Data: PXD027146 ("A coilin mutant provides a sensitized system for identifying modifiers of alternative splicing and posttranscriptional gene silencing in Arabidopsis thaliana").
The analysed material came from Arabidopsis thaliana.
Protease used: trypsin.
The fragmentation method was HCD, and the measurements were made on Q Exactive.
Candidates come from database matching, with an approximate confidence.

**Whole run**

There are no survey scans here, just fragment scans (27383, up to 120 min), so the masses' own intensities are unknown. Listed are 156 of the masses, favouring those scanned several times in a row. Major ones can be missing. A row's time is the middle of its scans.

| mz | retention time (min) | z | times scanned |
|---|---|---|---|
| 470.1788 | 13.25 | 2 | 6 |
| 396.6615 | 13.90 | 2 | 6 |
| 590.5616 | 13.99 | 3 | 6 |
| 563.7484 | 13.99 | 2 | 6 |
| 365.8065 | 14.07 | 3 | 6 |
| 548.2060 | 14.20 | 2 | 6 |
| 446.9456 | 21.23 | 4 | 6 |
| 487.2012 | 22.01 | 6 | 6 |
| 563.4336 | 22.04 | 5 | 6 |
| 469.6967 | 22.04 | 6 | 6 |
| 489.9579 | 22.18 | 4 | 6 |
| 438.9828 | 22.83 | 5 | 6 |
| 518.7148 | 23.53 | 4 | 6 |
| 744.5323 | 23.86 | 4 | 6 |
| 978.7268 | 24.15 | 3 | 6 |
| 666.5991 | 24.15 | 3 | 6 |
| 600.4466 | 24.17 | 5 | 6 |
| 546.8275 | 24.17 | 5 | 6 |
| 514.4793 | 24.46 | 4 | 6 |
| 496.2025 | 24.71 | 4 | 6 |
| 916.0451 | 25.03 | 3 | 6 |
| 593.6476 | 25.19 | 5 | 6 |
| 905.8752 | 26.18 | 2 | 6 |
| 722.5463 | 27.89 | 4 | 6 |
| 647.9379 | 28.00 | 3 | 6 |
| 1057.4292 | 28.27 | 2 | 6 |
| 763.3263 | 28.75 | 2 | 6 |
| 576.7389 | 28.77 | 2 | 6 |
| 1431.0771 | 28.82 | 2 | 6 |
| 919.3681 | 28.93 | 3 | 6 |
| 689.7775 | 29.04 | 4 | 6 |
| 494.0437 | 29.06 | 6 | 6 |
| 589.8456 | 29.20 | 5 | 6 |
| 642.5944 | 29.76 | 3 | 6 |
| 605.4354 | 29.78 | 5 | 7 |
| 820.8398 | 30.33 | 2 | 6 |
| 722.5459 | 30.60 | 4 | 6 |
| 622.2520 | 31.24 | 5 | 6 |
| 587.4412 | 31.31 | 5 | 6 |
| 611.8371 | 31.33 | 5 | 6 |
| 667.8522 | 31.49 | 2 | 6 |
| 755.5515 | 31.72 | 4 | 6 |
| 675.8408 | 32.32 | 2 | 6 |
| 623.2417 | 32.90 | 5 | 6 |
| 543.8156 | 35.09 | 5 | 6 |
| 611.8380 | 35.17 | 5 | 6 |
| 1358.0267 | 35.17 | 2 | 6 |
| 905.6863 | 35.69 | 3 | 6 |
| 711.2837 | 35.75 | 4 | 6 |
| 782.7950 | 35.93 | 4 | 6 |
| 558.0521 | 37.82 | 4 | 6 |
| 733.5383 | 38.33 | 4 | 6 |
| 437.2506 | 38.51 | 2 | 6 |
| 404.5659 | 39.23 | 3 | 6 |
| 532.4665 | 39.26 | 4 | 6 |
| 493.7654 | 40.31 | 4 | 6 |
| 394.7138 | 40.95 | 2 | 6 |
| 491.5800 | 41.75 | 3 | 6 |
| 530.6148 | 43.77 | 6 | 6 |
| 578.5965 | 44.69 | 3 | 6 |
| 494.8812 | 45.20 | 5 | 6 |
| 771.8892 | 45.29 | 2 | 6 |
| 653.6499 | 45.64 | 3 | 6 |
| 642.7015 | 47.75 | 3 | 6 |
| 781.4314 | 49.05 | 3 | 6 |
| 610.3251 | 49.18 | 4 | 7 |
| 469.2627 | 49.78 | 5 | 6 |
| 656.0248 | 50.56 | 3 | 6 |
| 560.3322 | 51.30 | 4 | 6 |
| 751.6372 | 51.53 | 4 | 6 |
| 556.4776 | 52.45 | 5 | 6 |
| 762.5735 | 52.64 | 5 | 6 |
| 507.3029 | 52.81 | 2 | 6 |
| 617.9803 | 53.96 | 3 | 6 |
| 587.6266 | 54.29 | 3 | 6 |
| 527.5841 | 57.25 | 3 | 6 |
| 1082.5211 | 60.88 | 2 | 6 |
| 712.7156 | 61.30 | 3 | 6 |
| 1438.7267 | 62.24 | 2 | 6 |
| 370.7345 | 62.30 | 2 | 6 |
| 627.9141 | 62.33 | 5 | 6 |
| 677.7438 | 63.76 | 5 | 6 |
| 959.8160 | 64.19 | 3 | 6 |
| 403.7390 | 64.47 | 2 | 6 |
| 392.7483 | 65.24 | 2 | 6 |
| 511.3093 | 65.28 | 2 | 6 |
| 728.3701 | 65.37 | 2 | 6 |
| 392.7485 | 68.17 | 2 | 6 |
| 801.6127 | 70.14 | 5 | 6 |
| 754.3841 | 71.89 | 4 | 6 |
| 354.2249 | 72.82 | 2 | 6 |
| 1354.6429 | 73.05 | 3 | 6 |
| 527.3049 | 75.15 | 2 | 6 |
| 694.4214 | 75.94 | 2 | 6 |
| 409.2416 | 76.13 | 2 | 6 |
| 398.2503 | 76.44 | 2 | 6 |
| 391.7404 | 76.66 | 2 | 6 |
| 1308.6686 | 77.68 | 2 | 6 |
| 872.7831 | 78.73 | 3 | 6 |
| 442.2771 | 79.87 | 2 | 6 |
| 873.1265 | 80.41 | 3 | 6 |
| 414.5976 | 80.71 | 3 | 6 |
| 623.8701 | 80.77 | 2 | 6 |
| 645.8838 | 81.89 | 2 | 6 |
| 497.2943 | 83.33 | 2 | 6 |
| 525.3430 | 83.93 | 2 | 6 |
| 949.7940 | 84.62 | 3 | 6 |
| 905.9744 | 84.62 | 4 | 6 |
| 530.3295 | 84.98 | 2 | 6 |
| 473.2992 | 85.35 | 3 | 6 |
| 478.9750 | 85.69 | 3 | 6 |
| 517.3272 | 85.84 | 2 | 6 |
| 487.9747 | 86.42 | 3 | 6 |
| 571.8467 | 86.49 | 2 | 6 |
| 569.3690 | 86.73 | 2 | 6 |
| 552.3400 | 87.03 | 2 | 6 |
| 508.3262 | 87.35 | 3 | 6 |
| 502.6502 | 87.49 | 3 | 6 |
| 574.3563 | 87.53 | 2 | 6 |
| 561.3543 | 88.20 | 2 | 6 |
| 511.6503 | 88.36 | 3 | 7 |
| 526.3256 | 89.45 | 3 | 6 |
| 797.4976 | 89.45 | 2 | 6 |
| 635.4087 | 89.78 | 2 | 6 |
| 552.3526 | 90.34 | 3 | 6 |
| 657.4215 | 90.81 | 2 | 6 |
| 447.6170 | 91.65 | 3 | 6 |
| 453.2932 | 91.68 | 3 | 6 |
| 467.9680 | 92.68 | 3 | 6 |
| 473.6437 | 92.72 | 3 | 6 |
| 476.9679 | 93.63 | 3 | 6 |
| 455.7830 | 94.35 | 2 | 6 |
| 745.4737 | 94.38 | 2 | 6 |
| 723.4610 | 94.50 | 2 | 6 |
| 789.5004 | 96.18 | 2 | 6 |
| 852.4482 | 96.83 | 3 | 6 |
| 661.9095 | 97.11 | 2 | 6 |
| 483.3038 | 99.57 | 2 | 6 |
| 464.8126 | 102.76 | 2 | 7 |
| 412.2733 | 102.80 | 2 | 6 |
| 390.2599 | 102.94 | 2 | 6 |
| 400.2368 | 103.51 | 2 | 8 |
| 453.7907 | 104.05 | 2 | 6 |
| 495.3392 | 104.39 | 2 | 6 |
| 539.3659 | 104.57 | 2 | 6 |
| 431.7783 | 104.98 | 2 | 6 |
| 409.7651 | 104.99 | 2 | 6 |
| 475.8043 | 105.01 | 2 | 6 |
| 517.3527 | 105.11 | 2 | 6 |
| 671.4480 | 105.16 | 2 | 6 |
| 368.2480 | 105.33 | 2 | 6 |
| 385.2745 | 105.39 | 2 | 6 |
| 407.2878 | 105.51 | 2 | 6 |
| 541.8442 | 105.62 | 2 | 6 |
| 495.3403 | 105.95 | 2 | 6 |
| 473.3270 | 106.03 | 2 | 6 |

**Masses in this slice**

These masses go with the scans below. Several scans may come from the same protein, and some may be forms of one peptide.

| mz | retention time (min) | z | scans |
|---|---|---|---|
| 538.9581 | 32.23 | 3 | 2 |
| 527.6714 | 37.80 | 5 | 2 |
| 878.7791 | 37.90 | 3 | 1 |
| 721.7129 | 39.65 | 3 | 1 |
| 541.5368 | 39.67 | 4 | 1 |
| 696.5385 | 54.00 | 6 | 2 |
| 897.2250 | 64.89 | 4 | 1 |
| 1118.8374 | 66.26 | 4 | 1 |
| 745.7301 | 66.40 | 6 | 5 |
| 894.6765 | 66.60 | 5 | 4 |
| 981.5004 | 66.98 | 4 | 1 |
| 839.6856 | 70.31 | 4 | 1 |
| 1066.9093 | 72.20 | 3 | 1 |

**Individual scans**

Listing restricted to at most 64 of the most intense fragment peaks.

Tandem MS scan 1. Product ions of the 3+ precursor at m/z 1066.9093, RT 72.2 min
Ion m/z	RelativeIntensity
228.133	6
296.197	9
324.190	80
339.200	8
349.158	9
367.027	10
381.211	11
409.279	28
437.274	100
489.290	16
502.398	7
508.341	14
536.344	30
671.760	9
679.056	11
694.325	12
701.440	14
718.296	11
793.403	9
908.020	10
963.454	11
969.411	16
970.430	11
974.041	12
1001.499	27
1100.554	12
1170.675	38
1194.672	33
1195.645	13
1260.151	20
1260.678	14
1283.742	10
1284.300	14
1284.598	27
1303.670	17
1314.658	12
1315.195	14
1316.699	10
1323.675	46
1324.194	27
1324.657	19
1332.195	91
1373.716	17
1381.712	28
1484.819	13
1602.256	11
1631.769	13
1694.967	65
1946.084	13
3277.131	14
Marked peaks: b4 (437.274), y25++ (1332.195), b3 (324.190), y15 (1694.967), y25-NH3++ (1323.675), y10 (1170.675), y22++ (1194.672), b5 (536.344), y26++ (1381.712), a4 (409.279), y23++ (1260.151), y24++ (1303.670), y3 (489.290), y5 (701.440), y17 (1946.084), y13 (1484.819), b22++ (1100.554), y16-NH3++ (908.020), y11 (1283.742), internal NHP (349.158), a3 (296.197), internal NI (228.133)
Candidates, best first: {"[Gln->pyro-Glu]-QIVLVGSMGGTNINHPLNSIGNANILVWKR": "90%"}

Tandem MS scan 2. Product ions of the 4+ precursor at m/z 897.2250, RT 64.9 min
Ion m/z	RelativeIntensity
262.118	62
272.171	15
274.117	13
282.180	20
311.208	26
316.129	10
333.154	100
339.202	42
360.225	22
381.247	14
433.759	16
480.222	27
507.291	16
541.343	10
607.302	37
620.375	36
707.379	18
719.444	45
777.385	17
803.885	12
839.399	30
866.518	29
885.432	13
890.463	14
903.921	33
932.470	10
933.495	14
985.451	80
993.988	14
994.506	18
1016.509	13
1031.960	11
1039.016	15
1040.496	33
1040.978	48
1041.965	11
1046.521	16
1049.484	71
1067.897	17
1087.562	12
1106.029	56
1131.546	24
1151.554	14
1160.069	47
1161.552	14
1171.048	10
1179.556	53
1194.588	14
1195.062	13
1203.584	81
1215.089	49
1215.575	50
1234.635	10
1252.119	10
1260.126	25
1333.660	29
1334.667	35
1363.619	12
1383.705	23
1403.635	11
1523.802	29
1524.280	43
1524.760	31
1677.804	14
Marked peaks: y22++ (1203.584), y21++ (1160.069), y24++ (1333.660), y23++ (1260.126), y12-NH3++ (707.379), y18++ (1039.016), y21-NH3++ (1151.554), y22-H2O++ (1194.588), y22-NH3++ (1195.062)
Candidates, best first: {"TVPAAVPAIVFLSGGQSEEEATRNLNAMNQLKTK as its M+1 isotope": "60%"}

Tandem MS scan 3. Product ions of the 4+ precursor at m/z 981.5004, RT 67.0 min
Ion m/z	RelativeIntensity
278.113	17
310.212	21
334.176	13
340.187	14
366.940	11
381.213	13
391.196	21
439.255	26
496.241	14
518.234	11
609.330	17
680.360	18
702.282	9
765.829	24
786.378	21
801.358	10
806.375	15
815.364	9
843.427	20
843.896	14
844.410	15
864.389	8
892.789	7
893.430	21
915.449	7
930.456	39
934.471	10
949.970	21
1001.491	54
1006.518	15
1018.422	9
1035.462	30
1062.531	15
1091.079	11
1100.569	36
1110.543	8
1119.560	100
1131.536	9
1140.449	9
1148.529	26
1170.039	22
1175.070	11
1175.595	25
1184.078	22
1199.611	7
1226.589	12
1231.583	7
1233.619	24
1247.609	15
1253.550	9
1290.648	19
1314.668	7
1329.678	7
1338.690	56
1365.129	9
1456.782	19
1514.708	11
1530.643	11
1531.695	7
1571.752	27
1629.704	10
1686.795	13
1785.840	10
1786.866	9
Marked peaks: y20++ (1119.560), y24++ (1338.690), b9 (1035.462), y14 (1571.752), b10 (1148.529), internal PIVE (439.255), y22++ (1233.619), y21++ (1184.078), y14++ (786.378), internal LVP (310.212), y16++ (893.430), y17++ (949.970), y11 (1290.648), y18++ (1006.518), y7 (806.375), y9 (1062.531), b11 (1247.609), internal PEI (340.187), y15++ (843.896), b3 (334.176), y15 (1686.795), y21-H2O++ (1175.070), y8 (934.471), y16 (1785.840), y32-NH3++ (1786.866), b9-NH3 (1018.422), y20-H2O++ (1110.543), b7 (864.389), y24+++ (892.789), y24-H2O++ (1329.678)
Candidates, best first: {"YAVIC[Carbamidomethyl]QENGLVPIVEPEILVDGSHDIQKC[Carbamidomethyl]AAVTER": "99%"}

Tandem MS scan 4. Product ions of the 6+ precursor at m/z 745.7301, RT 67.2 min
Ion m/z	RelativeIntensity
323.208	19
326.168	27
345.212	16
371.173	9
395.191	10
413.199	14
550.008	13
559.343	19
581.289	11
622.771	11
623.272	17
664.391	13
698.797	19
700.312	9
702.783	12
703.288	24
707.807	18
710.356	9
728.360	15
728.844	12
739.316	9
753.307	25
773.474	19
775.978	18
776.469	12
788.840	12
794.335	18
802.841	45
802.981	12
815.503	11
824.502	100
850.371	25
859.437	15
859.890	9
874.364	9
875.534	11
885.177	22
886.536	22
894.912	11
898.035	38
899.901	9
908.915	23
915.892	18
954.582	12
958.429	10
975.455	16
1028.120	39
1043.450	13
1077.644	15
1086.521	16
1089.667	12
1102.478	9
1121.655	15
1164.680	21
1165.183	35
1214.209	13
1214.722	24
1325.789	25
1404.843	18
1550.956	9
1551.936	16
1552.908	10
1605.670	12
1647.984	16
Marked peaks: y15++ (824.502), y18++ (1028.120), y16++ (898.035), y21++ 13C (1165.183), internal VPE (326.168), b14-H2O++ (850.371), y12 (1325.789), b15++ (908.915), y24+++ (885.177), y21++ (1164.680), internal PPK (323.208), y7 (773.474), y5 (559.343), y14++ (775.978), b9 (1086.521), y3 (345.212), y15 (1647.984), y19++ (1077.644), internal PEVS (413.199), y15+++ (550.008), y22++ (1214.209), y17++ (954.582), b12++ (728.844), y15-H2O++ (815.503), b10+++ (395.191), b8 (958.429), y14 (1550.956), internal PC[Carbamidomethyl]I (371.173), b15-H2O++ (899.901)
Candidates, best first: {"IVPRDC[Carbamidomethyl]GC[Carbamidomethyl]KPC[Carbamidomethyl]IC[Carbamidomethyl]TVPEVSSVFIFPPKPKDVLTITLTPK": "90%"}

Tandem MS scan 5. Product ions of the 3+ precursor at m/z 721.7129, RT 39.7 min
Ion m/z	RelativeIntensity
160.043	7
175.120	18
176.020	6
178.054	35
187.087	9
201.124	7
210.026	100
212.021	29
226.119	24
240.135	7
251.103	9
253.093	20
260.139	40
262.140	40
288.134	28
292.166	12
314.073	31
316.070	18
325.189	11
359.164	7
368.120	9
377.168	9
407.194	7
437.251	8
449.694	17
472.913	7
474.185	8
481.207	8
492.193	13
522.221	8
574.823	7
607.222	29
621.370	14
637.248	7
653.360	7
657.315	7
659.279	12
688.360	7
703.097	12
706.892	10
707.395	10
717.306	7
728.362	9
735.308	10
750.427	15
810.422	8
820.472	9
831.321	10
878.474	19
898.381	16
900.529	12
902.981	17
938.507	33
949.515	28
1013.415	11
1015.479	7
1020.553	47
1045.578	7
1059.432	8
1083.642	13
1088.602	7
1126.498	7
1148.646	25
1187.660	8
Marked peaks: y9 (1020.553), a2 (260.139), y17++ (938.507), b2 (288.134), y8 (949.515), y10 (1148.646), y7 (878.474), y1 (175.120), y16++ (902.981), y6 (750.427), y5 (621.370), y14++ (810.422), y3 (437.251), b9 (1015.479), b3 (359.164), y10++ (574.823)
Candidates, best first: {"TWAGKEENVKAAQEALYVR": "99%"}

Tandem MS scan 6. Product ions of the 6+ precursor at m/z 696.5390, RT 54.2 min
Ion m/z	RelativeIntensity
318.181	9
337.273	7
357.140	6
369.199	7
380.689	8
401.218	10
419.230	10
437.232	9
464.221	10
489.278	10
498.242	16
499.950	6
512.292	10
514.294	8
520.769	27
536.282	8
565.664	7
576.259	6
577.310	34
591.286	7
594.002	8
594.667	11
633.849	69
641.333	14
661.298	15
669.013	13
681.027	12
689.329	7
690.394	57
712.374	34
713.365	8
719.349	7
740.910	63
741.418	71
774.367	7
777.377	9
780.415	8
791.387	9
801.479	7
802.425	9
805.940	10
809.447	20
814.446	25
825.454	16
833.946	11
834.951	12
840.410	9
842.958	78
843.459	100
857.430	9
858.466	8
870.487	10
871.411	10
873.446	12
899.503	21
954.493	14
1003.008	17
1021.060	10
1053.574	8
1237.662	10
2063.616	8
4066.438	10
Marked peaks: b14-H2O++ (741.418), y6 (712.374), b15++ (814.446), y19++ (1003.008), y7 (825.454), b6 (661.298), y5 (641.333), y18++ (954.493), y19+++ (669.013), b8 (873.446), y4 (512.292), b15-NH3++ (805.940), y11 (1237.662), b8++ (437.232), y9 (1053.574), b7++ (380.689), internal PGSD (357.140)
Candidates, best first: {"ALSDHHVLLEGTLLKPNMVTPGSDSPKVSPEVIAEHTVR": "90%"}

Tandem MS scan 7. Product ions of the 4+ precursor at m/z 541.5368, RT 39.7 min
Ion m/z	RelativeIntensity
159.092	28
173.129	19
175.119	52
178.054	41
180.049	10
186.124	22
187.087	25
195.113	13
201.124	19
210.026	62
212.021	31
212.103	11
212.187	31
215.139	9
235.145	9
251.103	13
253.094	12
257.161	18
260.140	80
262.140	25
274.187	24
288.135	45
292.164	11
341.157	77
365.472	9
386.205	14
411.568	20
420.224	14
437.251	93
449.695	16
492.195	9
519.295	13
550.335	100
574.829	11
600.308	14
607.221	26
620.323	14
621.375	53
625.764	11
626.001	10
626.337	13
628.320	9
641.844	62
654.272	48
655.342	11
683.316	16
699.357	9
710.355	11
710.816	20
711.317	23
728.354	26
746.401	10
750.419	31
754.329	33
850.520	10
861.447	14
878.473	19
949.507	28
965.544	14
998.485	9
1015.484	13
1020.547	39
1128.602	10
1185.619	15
Same neutral mass as scan 5, in a different charge state and at about the same time. The peaks in common include scan 5's y1, y3, y5, y6, y7, y8, y9 and y10++.
Marked peaks: y4 (550.335), y3 (437.251), a2 (260.140), b3-H2O (341.157), y5 (621.375), y1 (175.119), b2 (288.135), y9 (1020.547), y6 (750.419), y8 (949.507), W immonium (159.092), y2 (274.187), internal GK (186.124), y7 (878.473), y2-NH3 (257.161), y7-NH3 (861.447), y3-NH3 (420.224), internal AGKE (386.205), y17+++ 13C (626.337), b9 (1015.484), y10++ (574.829), y17+++ (626.001)
Candidates, best first: {"TWAGKEENVKAAQEALYVR": "99%"}

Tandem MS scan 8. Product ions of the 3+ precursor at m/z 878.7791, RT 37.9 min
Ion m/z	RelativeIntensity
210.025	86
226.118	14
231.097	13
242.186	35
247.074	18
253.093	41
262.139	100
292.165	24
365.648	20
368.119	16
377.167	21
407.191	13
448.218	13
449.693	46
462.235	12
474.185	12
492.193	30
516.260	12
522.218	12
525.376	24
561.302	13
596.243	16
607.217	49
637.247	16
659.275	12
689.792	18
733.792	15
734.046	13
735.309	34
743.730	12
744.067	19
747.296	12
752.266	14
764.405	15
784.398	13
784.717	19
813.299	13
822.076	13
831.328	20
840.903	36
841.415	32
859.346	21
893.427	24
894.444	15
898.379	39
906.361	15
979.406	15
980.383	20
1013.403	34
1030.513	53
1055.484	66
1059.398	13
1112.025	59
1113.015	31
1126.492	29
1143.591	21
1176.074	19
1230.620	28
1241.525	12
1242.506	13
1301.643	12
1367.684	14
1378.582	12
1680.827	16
Marked peaks: y19++ (1055.484), y20++ (1112.025), y9 (1030.513), y15++ (840.903), y11 (1230.620), b5 (525.376), y10 (1143.591), y21++ (1176.074), y7 (764.405), y12 (1367.684), y22+++ (822.076), b11-NH3++ (561.302)
Candidates, best first: {"AVLKIGENEPSEHSIHENAYGLAR": "90%"}

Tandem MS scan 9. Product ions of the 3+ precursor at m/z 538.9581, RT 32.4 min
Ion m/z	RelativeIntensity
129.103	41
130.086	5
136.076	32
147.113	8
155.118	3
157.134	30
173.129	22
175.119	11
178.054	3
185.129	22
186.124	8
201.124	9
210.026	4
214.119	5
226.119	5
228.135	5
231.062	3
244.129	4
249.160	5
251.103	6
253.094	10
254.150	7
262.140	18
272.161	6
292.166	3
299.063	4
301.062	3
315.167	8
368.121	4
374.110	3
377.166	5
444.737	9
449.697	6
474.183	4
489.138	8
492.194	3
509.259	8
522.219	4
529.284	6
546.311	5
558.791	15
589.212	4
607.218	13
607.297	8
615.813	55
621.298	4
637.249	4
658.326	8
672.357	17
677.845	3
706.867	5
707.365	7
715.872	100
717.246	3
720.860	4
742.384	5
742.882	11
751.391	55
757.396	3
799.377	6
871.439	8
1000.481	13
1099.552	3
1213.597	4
Marked peaks: y12++ (715.872), y13++ (751.391), y10++ (615.813), a2 (157.134), b2 (185.129), internal SI-CO (173.129), y11++ (672.357), y9++ (558.791), y8-NH3 (1000.481), y1 (175.119), y13-NH3++ (742.882), internal SI (201.124), y7++ (444.737), internal NV-CO (186.124), y5-NH3 (658.326), y10-NH3++ (607.297), y8++ (509.259), internal SIN (315.167), y7-NH3 (871.439), b3-H2O (254.150), y12-NH3++ (707.365), y4-NH3 (529.284), b3 (272.161), internal NV (214.119), y12-H2O++ (706.867), y13-H2O++ (742.384), internal IN (228.135), y4 (546.311), y10-NH3 (1213.597), y9-NH3 (1099.552), y6-NH3 (757.396)
Candidates, best first: {"LASINVENVETNRR": "99%"}

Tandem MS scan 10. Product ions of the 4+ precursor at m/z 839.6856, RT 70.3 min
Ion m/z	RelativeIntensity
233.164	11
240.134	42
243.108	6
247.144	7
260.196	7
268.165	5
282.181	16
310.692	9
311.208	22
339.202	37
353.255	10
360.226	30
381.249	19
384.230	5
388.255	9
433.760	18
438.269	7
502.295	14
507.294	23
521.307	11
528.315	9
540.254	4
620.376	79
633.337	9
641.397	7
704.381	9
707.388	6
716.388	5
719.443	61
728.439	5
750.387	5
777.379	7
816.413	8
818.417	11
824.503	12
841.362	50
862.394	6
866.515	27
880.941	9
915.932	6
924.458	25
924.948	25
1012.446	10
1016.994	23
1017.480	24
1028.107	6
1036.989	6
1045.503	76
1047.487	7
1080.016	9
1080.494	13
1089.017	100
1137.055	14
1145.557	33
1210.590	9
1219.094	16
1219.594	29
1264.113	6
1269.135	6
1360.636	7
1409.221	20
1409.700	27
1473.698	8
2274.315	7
Marked peaks: y20++ (1089.017), y19++ (1045.503), internal PAA (240.134), internal VPAA (339.202), y21++ (1145.557), internal IVF (360.226), y22++ 13C (1219.594), y16++ (924.458), y18++ (1016.994), internal PAAVPA (507.294), y26++ (1409.221), internal VPAI (381.249), internal PAI (282.181), y22++ (1219.094), y4 (502.295), y21-NH3++ (1137.055), y20-NH3++ (1080.494), y7 (818.417), b6-H2O (521.307), y20-H2O++ (1080.016), internal PAIVF (528.315), y3 (388.255), y5 (633.337), y6 (704.381), y15++ (880.941), y22-NH3++ (1210.590), y14++ (816.413), y2 (260.196), y16-NH3++ (915.932), y19-NH3++ (1036.989), internal GGQ (243.108), internal VPA (268.165)
Candidates, best first: {"TVPAAVPAIVFLSGGQSEEEATRNLNAMNQLK": "90%"}

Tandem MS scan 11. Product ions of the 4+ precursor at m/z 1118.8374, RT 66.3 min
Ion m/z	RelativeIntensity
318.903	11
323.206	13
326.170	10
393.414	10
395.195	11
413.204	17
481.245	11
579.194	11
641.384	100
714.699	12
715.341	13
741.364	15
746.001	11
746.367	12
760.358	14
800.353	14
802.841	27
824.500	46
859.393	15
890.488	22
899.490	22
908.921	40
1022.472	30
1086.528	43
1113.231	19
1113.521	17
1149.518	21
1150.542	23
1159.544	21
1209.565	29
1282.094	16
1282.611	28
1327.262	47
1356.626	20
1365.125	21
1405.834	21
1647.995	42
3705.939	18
Marked peaks: y24++ (1327.262), y15++ (824.500), b9 (1086.528), y15 (1647.995), b15++ (908.921), b20-H2O++ (1149.518), internal PEVS (413.204), b14++ (859.393), b6 (741.364), b13-NH3++ (800.353), internal PPK (323.206), b10+++ (395.195), internal VPE (326.170)
Candidates, best first: {"IVPRDC[Carbamidomethyl]GC[Carbamidomethyl]KPC[Carbamidomethyl]IC[Carbamidomethyl]TVPEVSSVFIFPPKPKDVLTITLTPK as its M+3 isotope": "60%"}

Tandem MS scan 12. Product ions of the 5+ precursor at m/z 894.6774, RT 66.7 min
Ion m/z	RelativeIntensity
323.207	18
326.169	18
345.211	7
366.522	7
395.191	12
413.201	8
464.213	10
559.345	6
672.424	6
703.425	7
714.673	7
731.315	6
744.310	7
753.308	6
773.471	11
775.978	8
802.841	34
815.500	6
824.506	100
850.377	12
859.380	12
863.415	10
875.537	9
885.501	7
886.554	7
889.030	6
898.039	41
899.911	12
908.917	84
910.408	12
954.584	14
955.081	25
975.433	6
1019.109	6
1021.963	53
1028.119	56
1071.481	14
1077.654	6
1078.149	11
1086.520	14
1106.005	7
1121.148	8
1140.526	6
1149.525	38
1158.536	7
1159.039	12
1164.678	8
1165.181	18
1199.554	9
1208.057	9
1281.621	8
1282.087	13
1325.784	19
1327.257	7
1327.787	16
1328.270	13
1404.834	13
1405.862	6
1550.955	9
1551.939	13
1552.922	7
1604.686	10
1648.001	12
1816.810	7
The same neutral mass as scan 4, at another charge and at about the same time. Shared peaks include scan 4's y14++, y15, y15++, y16++, y17++, y18++, y19++ and y21++.
Marked peaks: y15++ (824.506), b15++ (908.917), y18++ (1028.119), b17++ (1021.963), y16++ (898.039), b20-H2O++ (1149.525), y17++ 13C (955.081), y12 (1325.784), internal PPK (323.207), internal VPE (326.169), y21++ 13C (1165.181), b18++ (1071.481), y17++ (954.584), b9 (1086.520), b14-H2O++ (850.377), b10+++ (395.191), b14++ (859.380), y15 (1648.001), b20++ 13C (1159.039), b15-H2O++ (899.911), y7 (773.471), y19++ 13C (1078.149), y14 (1550.955), b21-NH3++ (1199.554), b21++ (1208.057), y20++ (1121.148), y21++ (1164.678), y14++ (775.978), b22++ (1281.621), internal PEVS (413.201), b20++ (1158.536), y8 (886.554), b15 (1816.810), y24++ (1327.257), b19-H2O++ (1106.005), y3 (345.211), b18+++ (714.673), y15-H2O++ (815.500), y5 (559.345), internal PC[Carbamidomethyl]IC[Carbamidomethyl]TV (731.315), y6 (672.424), y19++ (1077.654), y16-H2O++ (889.030), y18-H2O++ (1019.109)
Candidates, best first: {"IVPRDC[Carbamidomethyl]GC[Carbamidomethyl]KPC[Carbamidomethyl]IC[Carbamidomethyl]TVPEVSSVFIFPPKPKDVLTITLTPK": "99%"}

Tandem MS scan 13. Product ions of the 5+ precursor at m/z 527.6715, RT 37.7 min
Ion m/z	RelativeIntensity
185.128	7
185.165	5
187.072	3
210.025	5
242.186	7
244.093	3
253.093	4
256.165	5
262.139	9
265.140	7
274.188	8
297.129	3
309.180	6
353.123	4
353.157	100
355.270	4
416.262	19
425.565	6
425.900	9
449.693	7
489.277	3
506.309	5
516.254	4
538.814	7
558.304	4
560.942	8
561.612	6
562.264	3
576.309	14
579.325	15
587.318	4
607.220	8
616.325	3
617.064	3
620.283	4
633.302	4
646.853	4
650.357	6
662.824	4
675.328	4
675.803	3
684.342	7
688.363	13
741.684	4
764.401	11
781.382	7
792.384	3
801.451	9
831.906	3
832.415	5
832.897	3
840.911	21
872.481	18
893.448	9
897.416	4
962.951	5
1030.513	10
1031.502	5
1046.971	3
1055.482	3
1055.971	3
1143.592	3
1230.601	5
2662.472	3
The same neutral mass as scan 8, in a different charge state and at about the same time. The peaks in common include that scan's y7, y9, y10, y15++ and y19++.
Marked peaks: y15++ (840.911), y4 (416.262), y5 (579.325), y7 (764.401), y9 (1030.513), y8 (893.448), y15+++ (560.942), y12++ (684.342), y6 (650.357), internal LKI (355.270), y20+++ (741.684), y14++ (792.384), y19++ (1055.482), y10 (1143.592), y19-NH3++ (1046.971), y15-H2O++ (831.906)
Candidates, best first: {"AVLKIGENEPSEHSIHENAYGLAR": "99%"}

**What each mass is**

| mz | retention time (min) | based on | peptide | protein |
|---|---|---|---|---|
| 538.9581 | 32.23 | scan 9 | LASINVENVETNRR | FBA8 |
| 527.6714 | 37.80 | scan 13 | AVLKIGENEPSEHSIHENAYGLAR | FBA8 |
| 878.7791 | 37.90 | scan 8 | AVLKIGENEPSEHSIHENAYGLAR | FBA8 |
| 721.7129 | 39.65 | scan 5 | TWAGKEENVKAAQEALYVR | FBA8 |
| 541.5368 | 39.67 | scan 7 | TWAGKEENVKAAQEALYVR | FBA8 |
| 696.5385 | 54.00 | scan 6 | ALSDHHVLLEGTLLKPNMVTPGSDSPKVSPEVIAEHTVR | FBA8 |
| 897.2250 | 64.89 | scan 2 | TVPAAVPAIVFLSGGQSEEEATRNLNAMNQLKTK as its M+1 isotope (uncertain) | FBA8 (or a close relative), if the peptide is right |
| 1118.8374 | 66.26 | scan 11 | IVPRDC[Carbamidomethyl]GC[Carbamidomethyl]KPC[Carbamidomethyl]IC[Carbamidomethyl]TVPEVSSVFIFPPKPKDVLTITLTPK as its M+3 isotope (uncertain) | - |
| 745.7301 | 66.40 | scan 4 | IVPRDC[Carbamidomethyl]GC[Carbamidomethyl]KPC[Carbamidomethyl]IC[Carbamidomethyl]TVPEVSSVFIFPPKPKDVLTITLTPK | - |
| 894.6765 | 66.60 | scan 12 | IVPRDC[Carbamidomethyl]GC[Carbamidomethyl]KPC[Carbamidomethyl]IC[Carbamidomethyl]TVPEVSSVFIFPPKPKDVLTITLTPK | - |
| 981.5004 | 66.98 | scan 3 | YAVIC[Carbamidomethyl]QENGLVPIVEPEILVDGSHDIQKC[Carbamidomethyl]AAVTER | FBA8 (or a close relative) |
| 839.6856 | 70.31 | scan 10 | TVPAAVPAIVFLSGGQSEEEATRNLNAMNQLK | FBA8 (or a close relative) |
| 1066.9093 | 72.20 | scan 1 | [Gln->pyro-Glu]-QIVLVGSMGGTNINHPLNSIGNANILVWKR | At2g37660 |

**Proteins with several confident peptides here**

- Scans 3, 5, 6, 7, 8, 9, 10 and 13: 6 peptides of Fructose-bisphosphate aldolase 8, cytosolic (FBA8, Q9LF98). These scans cover residues 40-53, 145-203, 211-249, 254-285 and 307-325 of its 358 residues. 2 of the peptides could also come from a close relative. Scan 2 may belong here too.